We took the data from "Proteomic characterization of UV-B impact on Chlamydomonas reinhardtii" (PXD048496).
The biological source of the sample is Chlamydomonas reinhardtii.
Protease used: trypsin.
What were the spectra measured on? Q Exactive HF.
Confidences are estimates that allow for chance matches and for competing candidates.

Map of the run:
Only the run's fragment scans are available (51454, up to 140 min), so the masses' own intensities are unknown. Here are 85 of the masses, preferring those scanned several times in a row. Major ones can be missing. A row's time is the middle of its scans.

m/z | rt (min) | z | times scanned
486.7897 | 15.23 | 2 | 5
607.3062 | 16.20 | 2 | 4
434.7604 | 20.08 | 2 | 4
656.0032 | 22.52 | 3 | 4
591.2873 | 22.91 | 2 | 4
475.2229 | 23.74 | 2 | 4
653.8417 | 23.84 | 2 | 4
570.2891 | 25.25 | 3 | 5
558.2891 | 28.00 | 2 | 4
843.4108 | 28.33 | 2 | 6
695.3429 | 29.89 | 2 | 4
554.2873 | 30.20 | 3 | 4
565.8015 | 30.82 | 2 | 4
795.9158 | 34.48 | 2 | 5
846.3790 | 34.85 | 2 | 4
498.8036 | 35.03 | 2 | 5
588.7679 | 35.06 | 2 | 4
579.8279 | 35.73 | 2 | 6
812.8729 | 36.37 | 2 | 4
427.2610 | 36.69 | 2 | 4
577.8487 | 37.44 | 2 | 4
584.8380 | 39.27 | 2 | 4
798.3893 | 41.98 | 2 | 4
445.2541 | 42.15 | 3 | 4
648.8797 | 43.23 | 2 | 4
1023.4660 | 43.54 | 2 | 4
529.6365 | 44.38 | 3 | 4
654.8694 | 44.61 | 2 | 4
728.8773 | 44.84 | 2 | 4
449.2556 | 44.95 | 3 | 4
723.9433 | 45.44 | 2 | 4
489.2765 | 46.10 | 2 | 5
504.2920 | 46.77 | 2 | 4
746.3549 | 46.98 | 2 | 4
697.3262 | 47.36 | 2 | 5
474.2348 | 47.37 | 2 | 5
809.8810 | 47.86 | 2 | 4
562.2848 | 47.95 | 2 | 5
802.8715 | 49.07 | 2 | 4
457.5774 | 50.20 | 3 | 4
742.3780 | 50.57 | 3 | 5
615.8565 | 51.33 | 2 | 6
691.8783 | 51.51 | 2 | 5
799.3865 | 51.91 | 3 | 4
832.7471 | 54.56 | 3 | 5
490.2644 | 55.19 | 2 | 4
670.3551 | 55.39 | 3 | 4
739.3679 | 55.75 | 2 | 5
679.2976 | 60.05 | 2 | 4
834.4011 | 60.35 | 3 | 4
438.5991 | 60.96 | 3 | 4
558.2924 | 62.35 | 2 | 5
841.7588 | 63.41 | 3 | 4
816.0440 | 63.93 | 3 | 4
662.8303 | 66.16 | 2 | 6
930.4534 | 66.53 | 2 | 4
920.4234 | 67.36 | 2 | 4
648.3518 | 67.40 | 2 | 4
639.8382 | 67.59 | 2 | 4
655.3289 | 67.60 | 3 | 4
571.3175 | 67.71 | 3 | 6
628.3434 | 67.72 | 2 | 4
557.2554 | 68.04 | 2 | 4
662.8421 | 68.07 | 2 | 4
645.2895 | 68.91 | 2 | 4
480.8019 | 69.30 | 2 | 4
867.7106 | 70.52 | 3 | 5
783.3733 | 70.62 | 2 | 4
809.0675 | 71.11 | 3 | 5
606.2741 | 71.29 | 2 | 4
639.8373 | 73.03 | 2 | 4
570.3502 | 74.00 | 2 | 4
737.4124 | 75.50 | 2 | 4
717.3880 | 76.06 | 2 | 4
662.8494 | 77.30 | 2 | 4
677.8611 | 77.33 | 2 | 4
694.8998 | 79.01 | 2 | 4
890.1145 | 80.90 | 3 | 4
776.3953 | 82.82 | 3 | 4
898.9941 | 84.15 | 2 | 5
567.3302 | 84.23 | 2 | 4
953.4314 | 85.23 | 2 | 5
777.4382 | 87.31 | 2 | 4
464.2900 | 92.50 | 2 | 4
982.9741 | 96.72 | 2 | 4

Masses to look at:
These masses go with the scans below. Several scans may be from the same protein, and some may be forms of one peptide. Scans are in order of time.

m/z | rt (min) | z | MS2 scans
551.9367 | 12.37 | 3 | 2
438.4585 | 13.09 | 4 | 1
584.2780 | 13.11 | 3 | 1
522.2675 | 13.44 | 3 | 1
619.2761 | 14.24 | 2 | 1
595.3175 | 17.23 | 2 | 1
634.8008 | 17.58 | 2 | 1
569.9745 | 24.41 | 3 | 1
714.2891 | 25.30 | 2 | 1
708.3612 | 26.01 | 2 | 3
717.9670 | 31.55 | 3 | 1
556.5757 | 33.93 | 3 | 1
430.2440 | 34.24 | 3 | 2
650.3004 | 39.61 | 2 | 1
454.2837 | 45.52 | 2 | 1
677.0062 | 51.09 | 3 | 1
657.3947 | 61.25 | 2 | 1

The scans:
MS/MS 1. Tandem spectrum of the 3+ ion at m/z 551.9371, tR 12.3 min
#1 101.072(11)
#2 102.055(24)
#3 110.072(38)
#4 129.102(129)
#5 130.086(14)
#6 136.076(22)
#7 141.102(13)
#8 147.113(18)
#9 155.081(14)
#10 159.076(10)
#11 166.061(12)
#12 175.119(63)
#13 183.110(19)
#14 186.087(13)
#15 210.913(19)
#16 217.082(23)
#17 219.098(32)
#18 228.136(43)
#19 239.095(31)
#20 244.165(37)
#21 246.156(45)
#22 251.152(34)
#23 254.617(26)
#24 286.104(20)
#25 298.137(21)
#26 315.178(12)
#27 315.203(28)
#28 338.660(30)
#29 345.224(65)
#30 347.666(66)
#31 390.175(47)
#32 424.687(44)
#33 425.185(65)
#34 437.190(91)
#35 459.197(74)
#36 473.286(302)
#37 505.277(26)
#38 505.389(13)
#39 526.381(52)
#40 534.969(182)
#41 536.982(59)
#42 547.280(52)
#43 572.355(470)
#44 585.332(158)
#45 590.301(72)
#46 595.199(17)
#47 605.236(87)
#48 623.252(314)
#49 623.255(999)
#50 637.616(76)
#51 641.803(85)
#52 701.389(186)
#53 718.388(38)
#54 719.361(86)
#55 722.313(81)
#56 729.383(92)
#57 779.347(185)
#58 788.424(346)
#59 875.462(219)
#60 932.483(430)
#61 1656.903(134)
Peak assignments: 175.119 is y1, 246.156 is y2, 345.224 is y3, 473.286 is y4, 572.355 is y5, 701.389 is y6, 788.424 is y7, 875.462 is y8, 932.483 is y9, 437.190 is b3, 219.098 is b3^2, 254.617 is b4^2, 623.252 is b5, 722.313 is b6, 779.347 is b7, 390.175 is b7^2, 605.236 is b5-H2O, 424.687 is b8-H2O^2, 425.185 is b8-NH3^2, 217.082 is internal-SE, 228.136 is internal-VQ, 101.072 is immonium Q, 102.055 is immonium E, 110.072 is immonium H
Putative peptide: (+27.99)-RHDADVGSSEVQVAR 85%; or anything else 15%
From: 30S ribosomal protein S15 (CHLRE_06g264300v5, A8HWZ8)

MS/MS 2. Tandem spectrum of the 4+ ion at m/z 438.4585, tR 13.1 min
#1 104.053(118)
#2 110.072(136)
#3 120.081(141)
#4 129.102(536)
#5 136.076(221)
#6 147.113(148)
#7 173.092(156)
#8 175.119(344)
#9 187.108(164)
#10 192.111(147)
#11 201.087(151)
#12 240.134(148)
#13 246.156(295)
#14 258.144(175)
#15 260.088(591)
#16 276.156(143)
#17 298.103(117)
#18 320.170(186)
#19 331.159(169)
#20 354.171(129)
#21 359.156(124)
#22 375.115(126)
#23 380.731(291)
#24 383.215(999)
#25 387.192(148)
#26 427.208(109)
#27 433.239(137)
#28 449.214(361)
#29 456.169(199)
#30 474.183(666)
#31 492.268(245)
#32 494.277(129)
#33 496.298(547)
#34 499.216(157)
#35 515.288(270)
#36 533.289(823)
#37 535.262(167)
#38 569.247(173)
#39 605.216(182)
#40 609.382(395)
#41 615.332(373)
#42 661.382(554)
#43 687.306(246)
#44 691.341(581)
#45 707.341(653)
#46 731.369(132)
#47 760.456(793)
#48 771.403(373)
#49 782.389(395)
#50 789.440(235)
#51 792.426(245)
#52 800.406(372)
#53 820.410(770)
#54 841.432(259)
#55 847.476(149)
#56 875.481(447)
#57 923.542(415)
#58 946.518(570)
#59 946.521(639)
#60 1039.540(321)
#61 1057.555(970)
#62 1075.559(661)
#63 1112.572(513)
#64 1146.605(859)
Peak assignments: 147.113 is y1, 276.156 is y2, 533.289 is y4, 661.382 is y5, 760.456 is y6, 380.731 is y6^2, 875.481 is y7, 946.521 is y8, 1075.559 is y9, 1146.605 is y10, 260.088 is b3, 359.156 is b4, 474.183 is b5, 605.216 is b6, 129.102 is y1-H2O, 258.144 is y2-H2O, 387.192 is y3-H2O, 515.288 is y4-H2O, 1057.555 is y9-H2O, 456.169 is b5-H2O, 331.159 is a4, 173.092 is internal-AE-CO, 201.087 is internal-AE, 104.053 is immonium M
Putative peptide: SGDVDMAEADVKKEEK 99%
From: Uncharacterized protein (CHLRE_03g172950v5, A0A2K3DX78)

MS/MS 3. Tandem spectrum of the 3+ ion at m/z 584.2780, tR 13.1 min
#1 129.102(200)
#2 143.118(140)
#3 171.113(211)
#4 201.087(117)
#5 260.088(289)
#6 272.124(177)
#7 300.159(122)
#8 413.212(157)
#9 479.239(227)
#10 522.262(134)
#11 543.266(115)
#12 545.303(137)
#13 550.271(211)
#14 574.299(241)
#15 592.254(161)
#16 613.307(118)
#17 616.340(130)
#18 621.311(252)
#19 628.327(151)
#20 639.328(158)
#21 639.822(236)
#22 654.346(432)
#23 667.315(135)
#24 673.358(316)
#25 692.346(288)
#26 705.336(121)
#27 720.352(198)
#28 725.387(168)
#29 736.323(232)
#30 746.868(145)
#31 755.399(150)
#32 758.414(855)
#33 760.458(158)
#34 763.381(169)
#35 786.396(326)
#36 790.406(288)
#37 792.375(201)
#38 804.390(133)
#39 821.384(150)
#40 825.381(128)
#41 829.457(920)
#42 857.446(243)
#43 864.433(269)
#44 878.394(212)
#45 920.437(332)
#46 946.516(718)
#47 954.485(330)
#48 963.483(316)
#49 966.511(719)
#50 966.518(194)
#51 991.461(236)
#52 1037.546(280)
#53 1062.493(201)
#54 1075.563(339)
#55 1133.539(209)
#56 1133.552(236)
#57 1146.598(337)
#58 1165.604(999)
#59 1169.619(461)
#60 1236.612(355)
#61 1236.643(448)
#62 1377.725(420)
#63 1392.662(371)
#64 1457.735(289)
Same neutral mass as scan 2, at another charge and at about the same time. Recurring here: scan 2's b3, y6, y8, y9 and y10.
Peak assignments: 760.458 is y6, 946.516 is y8, 1075.563 is y9, 1146.598 is y10, 639.328 is y11^2, 1392.662 is y12, 260.088 is b3, 129.102 is y1-H2O
Putative peptide: SGDVDMAEADVKKEEK 90%
From: Uncharacterized protein (CHLRE_03g172950v5, A0A2K3DX78)
Probable second peptide in the scan: VAEAAAAGAAHAAAAGGNAVK (3+, m/z 583.64): 171.113 is b2, 545.303 is y6, 616.340 is y7, 758.414 is y9, 829.457 is y10, 966.511 is y11, 1037.546 is y12, 1165.604 is y14, 1236.643 is y15

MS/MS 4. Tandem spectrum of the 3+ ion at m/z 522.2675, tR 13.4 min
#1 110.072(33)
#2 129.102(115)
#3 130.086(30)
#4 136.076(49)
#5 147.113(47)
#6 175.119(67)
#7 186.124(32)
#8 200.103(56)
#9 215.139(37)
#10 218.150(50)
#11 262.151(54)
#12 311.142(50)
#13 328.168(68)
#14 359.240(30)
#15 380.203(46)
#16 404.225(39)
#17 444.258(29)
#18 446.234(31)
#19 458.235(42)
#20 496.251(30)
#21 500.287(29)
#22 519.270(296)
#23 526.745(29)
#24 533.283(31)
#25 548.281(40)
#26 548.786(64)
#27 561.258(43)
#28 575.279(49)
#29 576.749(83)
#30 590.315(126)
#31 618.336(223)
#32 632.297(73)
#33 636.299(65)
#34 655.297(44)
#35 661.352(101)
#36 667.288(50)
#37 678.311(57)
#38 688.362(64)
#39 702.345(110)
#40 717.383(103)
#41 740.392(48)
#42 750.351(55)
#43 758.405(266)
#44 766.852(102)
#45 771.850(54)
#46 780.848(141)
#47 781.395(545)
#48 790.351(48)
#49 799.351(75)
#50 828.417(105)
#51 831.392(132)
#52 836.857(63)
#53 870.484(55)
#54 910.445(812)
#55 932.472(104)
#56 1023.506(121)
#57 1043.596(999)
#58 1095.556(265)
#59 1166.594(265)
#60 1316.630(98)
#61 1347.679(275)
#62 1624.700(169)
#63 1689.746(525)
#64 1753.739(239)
Peak assignments: 175.119 is y1, 359.240 is y3, 519.270 is y4, 618.336 is y5, 781.395 is y6, 910.445 is y7, 1095.556 is y9, 548.281 is y9^2, 1166.594 is y10, 200.103 is b2, 575.279 is y10-NH3^2, 1347.679 is y12-H2O, 136.076 is immonium Y
Putative peptide: AQQAAGKEYVC(+57.02)IAR 99%
From: Uncharacterized protein (CHLRE_03g172950v5, A0A2K3DX78)

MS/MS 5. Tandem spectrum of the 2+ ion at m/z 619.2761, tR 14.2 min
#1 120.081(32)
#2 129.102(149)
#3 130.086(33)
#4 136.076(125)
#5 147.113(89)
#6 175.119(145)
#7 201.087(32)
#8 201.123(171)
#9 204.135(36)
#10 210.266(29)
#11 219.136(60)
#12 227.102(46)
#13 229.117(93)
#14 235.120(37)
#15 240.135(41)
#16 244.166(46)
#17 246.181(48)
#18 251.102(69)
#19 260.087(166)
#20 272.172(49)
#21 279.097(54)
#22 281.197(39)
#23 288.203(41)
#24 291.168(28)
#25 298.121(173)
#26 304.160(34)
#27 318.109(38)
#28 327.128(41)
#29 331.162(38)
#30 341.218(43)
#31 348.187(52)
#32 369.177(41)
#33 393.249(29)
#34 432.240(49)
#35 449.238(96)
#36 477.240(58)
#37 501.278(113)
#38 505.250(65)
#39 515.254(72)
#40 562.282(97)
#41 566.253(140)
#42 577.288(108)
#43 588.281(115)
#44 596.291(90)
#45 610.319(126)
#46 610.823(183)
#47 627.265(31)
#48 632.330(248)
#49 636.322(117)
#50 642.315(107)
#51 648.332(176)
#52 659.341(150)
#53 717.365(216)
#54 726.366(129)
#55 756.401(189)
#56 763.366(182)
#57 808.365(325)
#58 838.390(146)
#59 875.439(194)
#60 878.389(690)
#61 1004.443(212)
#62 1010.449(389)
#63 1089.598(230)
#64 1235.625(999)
Peak assignments: 147.113 is y1, 246.181 is y2, 432.240 is y4, 632.330 is y6, 763.366 is y7, 878.389 is y8, 260.087 is b3, 129.102 is y1-H2O, 130.086 is y1-NH3, 566.253 is y11-H2O^2, 318.109 is internal-DMA
Putative peptide: SGDVDMAEADVK picked at isotope +1 99%
From: Uncharacterized protein (CHLRE_03g172950v5, A0A2K3DX78)

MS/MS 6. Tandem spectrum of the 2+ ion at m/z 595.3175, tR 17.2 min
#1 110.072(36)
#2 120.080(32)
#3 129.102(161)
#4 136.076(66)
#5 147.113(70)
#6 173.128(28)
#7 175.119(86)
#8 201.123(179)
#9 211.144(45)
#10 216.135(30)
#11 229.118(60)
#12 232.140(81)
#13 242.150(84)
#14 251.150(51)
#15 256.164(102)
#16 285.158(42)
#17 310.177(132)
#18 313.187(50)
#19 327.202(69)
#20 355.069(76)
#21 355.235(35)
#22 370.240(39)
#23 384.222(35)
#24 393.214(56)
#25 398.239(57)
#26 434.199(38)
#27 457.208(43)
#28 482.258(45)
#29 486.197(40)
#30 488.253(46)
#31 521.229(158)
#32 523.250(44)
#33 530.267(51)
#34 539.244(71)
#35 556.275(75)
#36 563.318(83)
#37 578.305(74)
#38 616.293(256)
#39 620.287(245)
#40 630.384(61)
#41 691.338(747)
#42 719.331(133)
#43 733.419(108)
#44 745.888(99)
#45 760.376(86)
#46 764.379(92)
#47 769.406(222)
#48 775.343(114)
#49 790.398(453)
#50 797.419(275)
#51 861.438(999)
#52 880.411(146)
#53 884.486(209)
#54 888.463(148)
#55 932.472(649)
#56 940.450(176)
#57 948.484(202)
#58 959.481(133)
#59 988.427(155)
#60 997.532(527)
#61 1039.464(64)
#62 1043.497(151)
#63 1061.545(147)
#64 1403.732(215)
Peak assignments: 147.113 is y1, 310.177 is y2, 457.208 is y3, 1061.545 is y8, 216.135 is b2, 733.419 is b6, 129.102 is y1-H2O, 393.214 is y3-CH4SO, 556.275 is y4-CH4SO, 797.419 is y6-CH4SO, 997.532 is y8-CH4SO, 563.318 is prec-CH4SO^2, 136.076 is immonium Y
Putative peptide: KSLLQYM(+15.99)YK 55%; or anything else 45%
From: 30S ribosomal protein S15 (CHLRE_06g264300v5, A8HWZ8), if the peptide is right

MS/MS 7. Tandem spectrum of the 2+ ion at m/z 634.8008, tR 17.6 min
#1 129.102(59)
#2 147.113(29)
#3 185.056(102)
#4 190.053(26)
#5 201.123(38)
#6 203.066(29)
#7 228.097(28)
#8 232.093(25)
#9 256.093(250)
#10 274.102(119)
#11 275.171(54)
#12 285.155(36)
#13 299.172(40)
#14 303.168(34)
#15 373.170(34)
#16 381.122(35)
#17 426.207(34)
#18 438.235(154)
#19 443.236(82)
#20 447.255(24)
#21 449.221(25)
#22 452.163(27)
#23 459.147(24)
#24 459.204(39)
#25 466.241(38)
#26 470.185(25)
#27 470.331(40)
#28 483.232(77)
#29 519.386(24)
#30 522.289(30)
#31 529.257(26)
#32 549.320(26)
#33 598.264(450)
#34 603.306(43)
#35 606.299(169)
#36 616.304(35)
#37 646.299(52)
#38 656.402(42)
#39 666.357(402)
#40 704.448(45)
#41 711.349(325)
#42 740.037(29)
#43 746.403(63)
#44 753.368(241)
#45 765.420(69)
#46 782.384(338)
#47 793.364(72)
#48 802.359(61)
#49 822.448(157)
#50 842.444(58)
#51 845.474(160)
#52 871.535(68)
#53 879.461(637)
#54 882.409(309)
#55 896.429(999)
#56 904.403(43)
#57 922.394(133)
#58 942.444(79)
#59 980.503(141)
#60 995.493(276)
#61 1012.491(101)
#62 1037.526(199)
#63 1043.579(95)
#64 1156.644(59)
Peak assignments: 147.113 is y1, 275.171 is y3, 438.235 is y4, 598.264 is y5, 711.349 is y6, 782.384 is y7, 896.429 is y8, 995.493 is y9, 203.066 is b2, 274.102 is b3, 373.170 is b4, 129.102 is y1-H2O, 201.123 is y2-NH3, 185.056 is b2-H2O, 256.093 is b3-H2O, 470.185 is b5-NH3, 285.155 is internal-AVN, 299.172 is internal-NAI, 381.122 is internal-C(+57.02)YG, 452.163 is internal-C(+57.02)YGA, 459.204 is internal-NAIC(+57.02)
Putative peptide: DSAVNAIC(+57.02)YGAK 99%
From: Uncharacterized protein (CHLRE_03g172950v5, A0A2K3DX78)
Probable second peptide in the scan: DNGTGGVSIYGAR (2+, m/z 633.81): 466.241 is y4, 666.357 is y6, 765.420 is y7, 822.448 is y8, 879.461 is y9

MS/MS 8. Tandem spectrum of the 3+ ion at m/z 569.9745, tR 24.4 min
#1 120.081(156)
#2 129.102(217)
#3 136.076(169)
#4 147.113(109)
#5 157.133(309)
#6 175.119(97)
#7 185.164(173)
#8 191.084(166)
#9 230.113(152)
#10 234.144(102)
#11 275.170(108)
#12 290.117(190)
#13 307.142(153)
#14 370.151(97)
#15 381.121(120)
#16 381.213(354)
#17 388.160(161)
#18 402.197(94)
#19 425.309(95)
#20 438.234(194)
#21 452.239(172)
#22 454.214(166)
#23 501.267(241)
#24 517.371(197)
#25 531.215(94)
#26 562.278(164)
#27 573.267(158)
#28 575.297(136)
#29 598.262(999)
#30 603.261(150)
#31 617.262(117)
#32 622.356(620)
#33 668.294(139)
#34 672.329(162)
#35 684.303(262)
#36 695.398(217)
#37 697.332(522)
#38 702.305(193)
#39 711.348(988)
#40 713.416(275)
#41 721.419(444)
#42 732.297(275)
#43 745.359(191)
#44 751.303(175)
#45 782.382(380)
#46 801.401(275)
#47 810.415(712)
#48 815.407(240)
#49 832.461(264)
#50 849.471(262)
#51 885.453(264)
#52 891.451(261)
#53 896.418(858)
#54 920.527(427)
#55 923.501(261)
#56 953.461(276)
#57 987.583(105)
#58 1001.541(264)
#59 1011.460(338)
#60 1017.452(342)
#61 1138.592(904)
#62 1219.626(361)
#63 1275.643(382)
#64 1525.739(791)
Relative to scan 7, the neutral mass is about 439.31 Da heavier. Shared peaks include scan 7's y1, y3, y4, y5, y6, y7 and y8. Shifted by that mass: that scan's b3 to 713.416 (b7 here).
Peak assignments: 147.113 is y1, 275.170 is y3, 438.234 is y4, 598.262 is y5, 711.348 is y6, 782.382 is y7, 896.418 is y8, 713.416 is b7, 129.102 is y1-H2O, 695.398 is b7-H2O, 185.164 is a2, 381.121 is internal-C(+57.02)YG, 402.197 is internal-KDSA, 136.076 is immonium Y
Putative peptide: LVVKDSAVNAIC(+57.02)YGAK 99%
From: Uncharacterized protein (CHLRE_03g172950v5, A0A2K3DX78)

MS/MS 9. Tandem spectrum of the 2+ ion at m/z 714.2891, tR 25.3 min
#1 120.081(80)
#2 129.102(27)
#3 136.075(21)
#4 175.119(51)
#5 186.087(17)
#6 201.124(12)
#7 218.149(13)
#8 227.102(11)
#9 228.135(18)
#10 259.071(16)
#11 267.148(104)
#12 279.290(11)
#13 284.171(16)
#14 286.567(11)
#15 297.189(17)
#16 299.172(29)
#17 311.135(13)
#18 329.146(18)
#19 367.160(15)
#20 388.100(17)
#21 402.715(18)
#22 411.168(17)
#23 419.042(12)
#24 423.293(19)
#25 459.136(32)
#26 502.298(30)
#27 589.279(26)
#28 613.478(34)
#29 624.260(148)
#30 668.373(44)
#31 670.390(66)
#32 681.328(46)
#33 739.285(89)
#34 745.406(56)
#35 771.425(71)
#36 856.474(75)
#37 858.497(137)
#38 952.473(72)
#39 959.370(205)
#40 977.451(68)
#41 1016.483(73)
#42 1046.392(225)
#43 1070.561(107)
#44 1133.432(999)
Peak assignments: 175.119 is y1, 624.260 is y5, 739.285 is y6, 959.370 is y8, 1046.392 is y9, 1133.432 is y10, 267.148 is a2, 120.081 is immonium F, 136.075 is immonium Y
Putative peptide: FFSSGYDC(+57.02)SMAR 99%
From: Pherophorin domain-containing protein (CHLRE_02g095150v5, A0A2K3E1Y4)

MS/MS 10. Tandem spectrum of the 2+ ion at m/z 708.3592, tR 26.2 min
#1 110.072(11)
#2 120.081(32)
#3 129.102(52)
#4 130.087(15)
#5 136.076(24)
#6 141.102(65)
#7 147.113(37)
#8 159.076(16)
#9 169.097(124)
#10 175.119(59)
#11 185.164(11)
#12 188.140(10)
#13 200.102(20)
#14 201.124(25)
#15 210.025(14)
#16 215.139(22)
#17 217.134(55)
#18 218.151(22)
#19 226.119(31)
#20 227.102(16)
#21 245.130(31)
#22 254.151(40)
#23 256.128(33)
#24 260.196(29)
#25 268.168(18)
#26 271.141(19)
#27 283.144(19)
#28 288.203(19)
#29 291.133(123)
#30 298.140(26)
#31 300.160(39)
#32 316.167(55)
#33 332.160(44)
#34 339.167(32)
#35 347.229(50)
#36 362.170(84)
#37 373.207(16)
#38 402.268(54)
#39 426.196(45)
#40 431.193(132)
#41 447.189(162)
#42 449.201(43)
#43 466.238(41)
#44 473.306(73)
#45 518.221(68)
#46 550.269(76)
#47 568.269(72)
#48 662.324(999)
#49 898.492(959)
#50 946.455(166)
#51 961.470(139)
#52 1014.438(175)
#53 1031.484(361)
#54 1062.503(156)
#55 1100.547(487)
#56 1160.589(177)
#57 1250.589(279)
Peak assignments: 147.113 is y1, 218.151 is y2, 402.268 is y4, 473.306 is y5, 898.492 is y9, 1100.547 is y11, 169.097 is b2, 316.167 is b3, 518.221 is b5, 1014.438 is b10, 129.102 is y1-H2O, 130.087 is y1-NH3, 201.124 is y2-NH3, 141.102 is a2, 271.141 is internal-AQA, 298.140 is internal-PEA, 332.160 is internal-PFS, 426.196 is internal-PEAQ, 447.189 is internal-PFSD, 568.269 is internal-PEAQAA, 120.081 is immonium F
Putative peptide: APFSDPEAQAALAK 99%
From: Methyl-accepting transducer domain-containing protein (CHLRE_07g334900v5, A0A2K3DK43)

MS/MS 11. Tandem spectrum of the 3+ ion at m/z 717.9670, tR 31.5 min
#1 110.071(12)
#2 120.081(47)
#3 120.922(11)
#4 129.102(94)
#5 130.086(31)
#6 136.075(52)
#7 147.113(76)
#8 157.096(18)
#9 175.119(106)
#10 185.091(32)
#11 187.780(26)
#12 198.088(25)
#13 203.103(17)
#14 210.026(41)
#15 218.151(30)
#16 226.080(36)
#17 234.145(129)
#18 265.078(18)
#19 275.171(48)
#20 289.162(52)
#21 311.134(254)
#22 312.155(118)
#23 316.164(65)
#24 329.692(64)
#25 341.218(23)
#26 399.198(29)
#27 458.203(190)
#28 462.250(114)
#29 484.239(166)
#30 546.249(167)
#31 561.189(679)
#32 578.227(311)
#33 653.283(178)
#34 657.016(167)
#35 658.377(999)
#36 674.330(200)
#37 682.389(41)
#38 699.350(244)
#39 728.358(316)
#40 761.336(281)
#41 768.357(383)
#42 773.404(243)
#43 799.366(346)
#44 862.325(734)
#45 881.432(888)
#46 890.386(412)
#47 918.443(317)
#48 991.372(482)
Peak assignments: 147.113 is y1, 234.145 is y2, 462.250 is y4, 658.377 is y6, 329.692 is y6^2, 773.404 is y7, 561.189 is b4, 862.325 is b7, 991.372 is b8, 129.102 is y1-H2O, 130.086 is y1-NH3, 312.155 is internal-DPV, 120.081 is immonium F
Putative peptide: C(+39.99)TC(+57.02)RPGFENNC(+57.02)DPVDISK 40%; or anything else 60%
From: Pherophorin domain-containing protein (CHLRE_02g095150v5, A0A2K3E1Y4), if the peptide is right

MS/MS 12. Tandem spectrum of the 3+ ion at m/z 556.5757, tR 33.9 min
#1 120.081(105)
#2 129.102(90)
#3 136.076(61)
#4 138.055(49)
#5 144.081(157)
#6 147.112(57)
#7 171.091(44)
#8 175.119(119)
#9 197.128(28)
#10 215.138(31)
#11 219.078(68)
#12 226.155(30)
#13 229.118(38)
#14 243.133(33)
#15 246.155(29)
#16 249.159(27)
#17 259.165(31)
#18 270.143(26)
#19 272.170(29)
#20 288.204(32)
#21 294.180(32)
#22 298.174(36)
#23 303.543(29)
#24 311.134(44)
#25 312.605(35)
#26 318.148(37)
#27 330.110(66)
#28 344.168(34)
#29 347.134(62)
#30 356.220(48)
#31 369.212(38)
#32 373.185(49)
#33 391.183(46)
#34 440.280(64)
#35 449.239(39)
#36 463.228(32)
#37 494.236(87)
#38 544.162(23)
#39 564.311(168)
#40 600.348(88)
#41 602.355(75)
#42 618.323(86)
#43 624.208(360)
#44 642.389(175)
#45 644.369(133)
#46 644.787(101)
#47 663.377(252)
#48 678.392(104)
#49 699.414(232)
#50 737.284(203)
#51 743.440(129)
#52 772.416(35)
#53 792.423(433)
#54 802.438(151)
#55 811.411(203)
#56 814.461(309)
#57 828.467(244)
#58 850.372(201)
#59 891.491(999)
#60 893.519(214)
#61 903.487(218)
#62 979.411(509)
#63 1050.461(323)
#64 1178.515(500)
Peak assignments: no ion series assigned
Putative peptide: no confident match

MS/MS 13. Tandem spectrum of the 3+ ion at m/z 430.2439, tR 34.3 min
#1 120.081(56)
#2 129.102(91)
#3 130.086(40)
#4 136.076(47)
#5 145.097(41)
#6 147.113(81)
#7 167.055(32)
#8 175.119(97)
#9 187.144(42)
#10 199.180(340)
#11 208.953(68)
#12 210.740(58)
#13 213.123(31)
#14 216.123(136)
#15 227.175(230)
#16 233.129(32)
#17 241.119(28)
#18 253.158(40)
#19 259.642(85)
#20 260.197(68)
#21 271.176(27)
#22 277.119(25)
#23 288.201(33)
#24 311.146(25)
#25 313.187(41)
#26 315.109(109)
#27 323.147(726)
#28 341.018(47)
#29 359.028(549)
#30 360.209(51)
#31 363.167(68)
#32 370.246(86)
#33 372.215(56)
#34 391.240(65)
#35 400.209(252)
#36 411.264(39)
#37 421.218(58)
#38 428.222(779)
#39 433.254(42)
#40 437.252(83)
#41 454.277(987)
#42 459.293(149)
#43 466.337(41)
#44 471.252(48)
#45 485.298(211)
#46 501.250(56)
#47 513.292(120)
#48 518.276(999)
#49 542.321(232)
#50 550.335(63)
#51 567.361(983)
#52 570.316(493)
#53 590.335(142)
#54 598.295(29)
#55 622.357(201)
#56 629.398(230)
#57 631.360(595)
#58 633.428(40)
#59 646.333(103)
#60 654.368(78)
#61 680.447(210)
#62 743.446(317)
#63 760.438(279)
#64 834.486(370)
Peak assignments: 147.113 is y1, 260.197 is y2, 459.293 is y4, 622.357 is y5, 360.209 is y6^2, 400.209 is b3, 513.292 is b4, 570.316 is b5, 129.102 is y1-H2O, 130.086 is y1-NH3, 370.246 is y3-H2O, 372.215 is a3, 485.298 is a4, 542.321 is a5, 136.076 is immonium Y
Putative peptide: RWGLGPYAQIK 90%
From: Uncharacterized protein (CHLRE_03g172950v5, A0A2K3DX78)

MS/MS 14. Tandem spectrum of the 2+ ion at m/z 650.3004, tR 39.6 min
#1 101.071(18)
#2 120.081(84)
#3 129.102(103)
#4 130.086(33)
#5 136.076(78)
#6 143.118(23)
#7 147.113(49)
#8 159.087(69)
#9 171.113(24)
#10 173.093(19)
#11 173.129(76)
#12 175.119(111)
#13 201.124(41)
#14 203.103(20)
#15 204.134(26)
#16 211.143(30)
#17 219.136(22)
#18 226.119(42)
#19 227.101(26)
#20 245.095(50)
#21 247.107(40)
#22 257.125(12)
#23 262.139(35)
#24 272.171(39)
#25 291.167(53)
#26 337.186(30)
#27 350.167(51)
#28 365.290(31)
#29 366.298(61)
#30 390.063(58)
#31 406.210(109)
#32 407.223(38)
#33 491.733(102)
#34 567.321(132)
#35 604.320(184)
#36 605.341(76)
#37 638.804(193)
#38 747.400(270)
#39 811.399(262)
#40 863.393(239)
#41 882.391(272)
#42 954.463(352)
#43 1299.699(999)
Peak assignments: 147.113 is y1, 204.134 is y2, 291.167 is y3, 567.321 is y5, 811.399 is y7, 406.210 is y7^2, 129.102 is y1-H2O, 130.086 is y1-NH3, 747.400 is y7-CH4SO, 247.107 is a2, 101.071 is immonium Q, 136.076 is immonium Y
Putative peptide: (-17.03)-QYVDPM(+15.99)IYSGK 99%
From: Pherophorin domain-containing protein (CHLRE_02g095150v5, A0A2K3E1Y4)

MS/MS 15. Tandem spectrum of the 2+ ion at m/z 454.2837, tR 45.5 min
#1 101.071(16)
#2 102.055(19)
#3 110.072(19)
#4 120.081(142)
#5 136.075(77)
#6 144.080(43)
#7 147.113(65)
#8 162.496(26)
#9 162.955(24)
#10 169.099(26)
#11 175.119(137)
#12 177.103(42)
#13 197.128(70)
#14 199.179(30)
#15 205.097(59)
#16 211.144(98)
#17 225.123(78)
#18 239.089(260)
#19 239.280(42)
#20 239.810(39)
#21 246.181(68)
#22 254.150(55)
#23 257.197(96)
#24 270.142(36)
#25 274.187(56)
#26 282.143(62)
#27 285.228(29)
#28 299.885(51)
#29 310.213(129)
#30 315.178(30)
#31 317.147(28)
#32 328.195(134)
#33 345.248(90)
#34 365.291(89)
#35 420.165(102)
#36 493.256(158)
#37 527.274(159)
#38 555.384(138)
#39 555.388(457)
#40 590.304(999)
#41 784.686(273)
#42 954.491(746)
Peak assignments: 147.113 is y1, 246.181 is y2, 345.248 is y3, 555.388 is y5, 225.123 is b2, 282.143 is b3, 197.128 is a2, 254.150 is a3, 101.071 is immonium Q
Putative peptide: (-17.03)-QLGAPIVVK 99%
From: phosphoribosylamine--glycine ligase (CHLRE_18g749497v5, A0A2K3CNK2)

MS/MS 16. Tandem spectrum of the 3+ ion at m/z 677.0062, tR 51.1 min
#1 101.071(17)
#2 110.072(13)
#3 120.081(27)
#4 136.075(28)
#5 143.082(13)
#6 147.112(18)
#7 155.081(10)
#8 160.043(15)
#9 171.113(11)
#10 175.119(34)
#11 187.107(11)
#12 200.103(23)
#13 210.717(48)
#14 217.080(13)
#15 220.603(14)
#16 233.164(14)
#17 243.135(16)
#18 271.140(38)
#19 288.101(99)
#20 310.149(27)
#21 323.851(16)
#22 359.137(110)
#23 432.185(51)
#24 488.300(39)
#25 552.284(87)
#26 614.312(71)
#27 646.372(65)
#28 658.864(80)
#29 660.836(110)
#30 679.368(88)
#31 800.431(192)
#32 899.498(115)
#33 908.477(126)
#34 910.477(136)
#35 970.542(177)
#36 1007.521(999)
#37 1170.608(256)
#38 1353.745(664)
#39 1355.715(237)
Peak assignments: 175.119 is y1, 800.431 is y7, 899.498 is y8, 970.542 is y9, 1170.608 is y11, 143.082 is b2, 271.140 is b3, 101.071 is immonium Q
Putative peptide: AAQAAMESVAEAVEEAKPAR 90%
From: Methyl-accepting transducer domain-containing protein (CHLRE_07g334900v5, A0A2K3DK43)

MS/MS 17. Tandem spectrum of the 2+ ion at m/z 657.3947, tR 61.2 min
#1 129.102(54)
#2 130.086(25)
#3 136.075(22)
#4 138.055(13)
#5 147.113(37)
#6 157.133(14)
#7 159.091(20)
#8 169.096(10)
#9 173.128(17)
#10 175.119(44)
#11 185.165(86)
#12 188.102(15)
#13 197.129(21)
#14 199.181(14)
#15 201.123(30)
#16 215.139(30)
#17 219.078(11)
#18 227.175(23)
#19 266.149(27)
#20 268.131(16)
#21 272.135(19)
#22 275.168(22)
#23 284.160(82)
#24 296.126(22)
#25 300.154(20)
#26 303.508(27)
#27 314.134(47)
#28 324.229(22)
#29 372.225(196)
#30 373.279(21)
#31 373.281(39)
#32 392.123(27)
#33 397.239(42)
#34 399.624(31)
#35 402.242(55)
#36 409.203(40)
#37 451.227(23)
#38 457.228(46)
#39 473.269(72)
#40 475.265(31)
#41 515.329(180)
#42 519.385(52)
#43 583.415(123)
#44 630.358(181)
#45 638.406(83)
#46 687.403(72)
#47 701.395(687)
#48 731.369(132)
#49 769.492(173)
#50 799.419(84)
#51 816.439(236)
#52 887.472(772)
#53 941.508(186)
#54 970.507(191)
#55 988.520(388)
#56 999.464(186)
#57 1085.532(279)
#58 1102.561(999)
Peak assignments: 147.113 is y1, 373.281 is y3, 583.415 is y5, 769.492 is y6, 731.369 is b6, 941.508 is b8, 129.102 is y1-H2O, 130.086 is y1-NH3, 201.123 is a2, 159.091 is immonium W
Putative peptide: LDTSKWPLLLK 90%
From: Uncharacterized protein (CHLRE_03g172950v5, A0A2K3DX78)
Probable second peptide in the scan: VLNTWADIINR (2+, m/z 657.86): 175.119 is y1, 402.242 is y3, 515.329 is y4, 630.358 is y5, 701.395 is y6, 887.472 is y7, 988.520 is y8, 1102.561 is y9

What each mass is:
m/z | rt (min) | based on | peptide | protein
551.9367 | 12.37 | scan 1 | (+27.99)-RHDADVGSSEVQVAR | 30S ribosomal protein S15 (A8HWZ8)
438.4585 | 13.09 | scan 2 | SGDVDMAEADVKKEEK | Uncharacterized protein (A0A2K3DX78)
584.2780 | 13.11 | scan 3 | SGDVDMAEADVKKEEK | Uncharacterized protein (A0A2K3DX78)
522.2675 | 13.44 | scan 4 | AQQAAGKEYVC(+57.02)IAR | Uncharacterized protein (A0A2K3DX78)
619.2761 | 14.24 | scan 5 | SGDVDMAEADVK picked at isotope +1 | Uncharacterized protein (A0A2K3DX78)
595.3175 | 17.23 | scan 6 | KSLLQYM(+15.99)YK (uncertain) | 30S ribosomal protein S15 (A8HWZ8), if the peptide is right
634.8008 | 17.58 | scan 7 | DSAVNAIC(+57.02)YGAK | Uncharacterized protein (A0A2K3DX78)
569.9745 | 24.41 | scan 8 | LVVKDSAVNAIC(+57.02)YGAK | Uncharacterized protein (A0A2K3DX78)
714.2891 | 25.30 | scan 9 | FFSSGYDC(+57.02)SMAR | Pherophorin domain-containing protein (A0A2K3E1Y4)
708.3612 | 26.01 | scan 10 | APFSDPEAQAALAK | Methyl-accepting transducer domain-containing protein (A0A2K3DK43)
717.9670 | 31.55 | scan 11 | C(+39.99)TC(+57.02)RPGFENNC(+57.02)DPVDISK (only a guess) | Pherophorin domain-containing protein (A0A2K3E1Y4), if the peptide is right
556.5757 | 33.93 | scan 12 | not assigned | -
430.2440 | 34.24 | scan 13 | RWGLGPYAQIK | Uncharacterized protein (A0A2K3DX78)
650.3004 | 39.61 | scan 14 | (-17.03)-QYVDPM(+15.99)IYSGK | Pherophorin domain-containing protein (A0A2K3E1Y4)
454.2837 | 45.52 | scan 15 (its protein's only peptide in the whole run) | (-17.03)-QLGAPIVVK | phosphoribosylamine--glycine ligase (A0A2K3CNK2) (rests on one peptide)
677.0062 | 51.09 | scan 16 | AAQAAMESVAEAVEEAKPAR | Methyl-accepting transducer domain-containing protein (A0A2K3DK43)
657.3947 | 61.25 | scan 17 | LDTSKWPLLLK | Uncharacterized protein (A0A2K3DX78)

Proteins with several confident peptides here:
- Scans 2, 3, 4, 5, 7, 8, 13 and 17: 7 peptides of Uncharacterized protein (CHLRE_03g172950v5, A0A2K3DX78). These scans cover residues 47-57, 145-158, 302-317, 382-392 and 458-473 of its 525 residues.
- Scans 9 and 14: 2 peptides of Pherophorin domain-containing protein (CHLRE_02g095150v5, A0A2K3E1Y4). These scans cover residues 200-210 and 377-388 of its 1094 residues. Scan 11 may belong here too.
- Scans 10 and 16: 2 peptides of Methyl-accepting transducer domain-containing protein (CHLRE_07g334900v5, A0A2K3DK43). These scans cover residues 772-791 and 1237-1250 of its 1320 residues.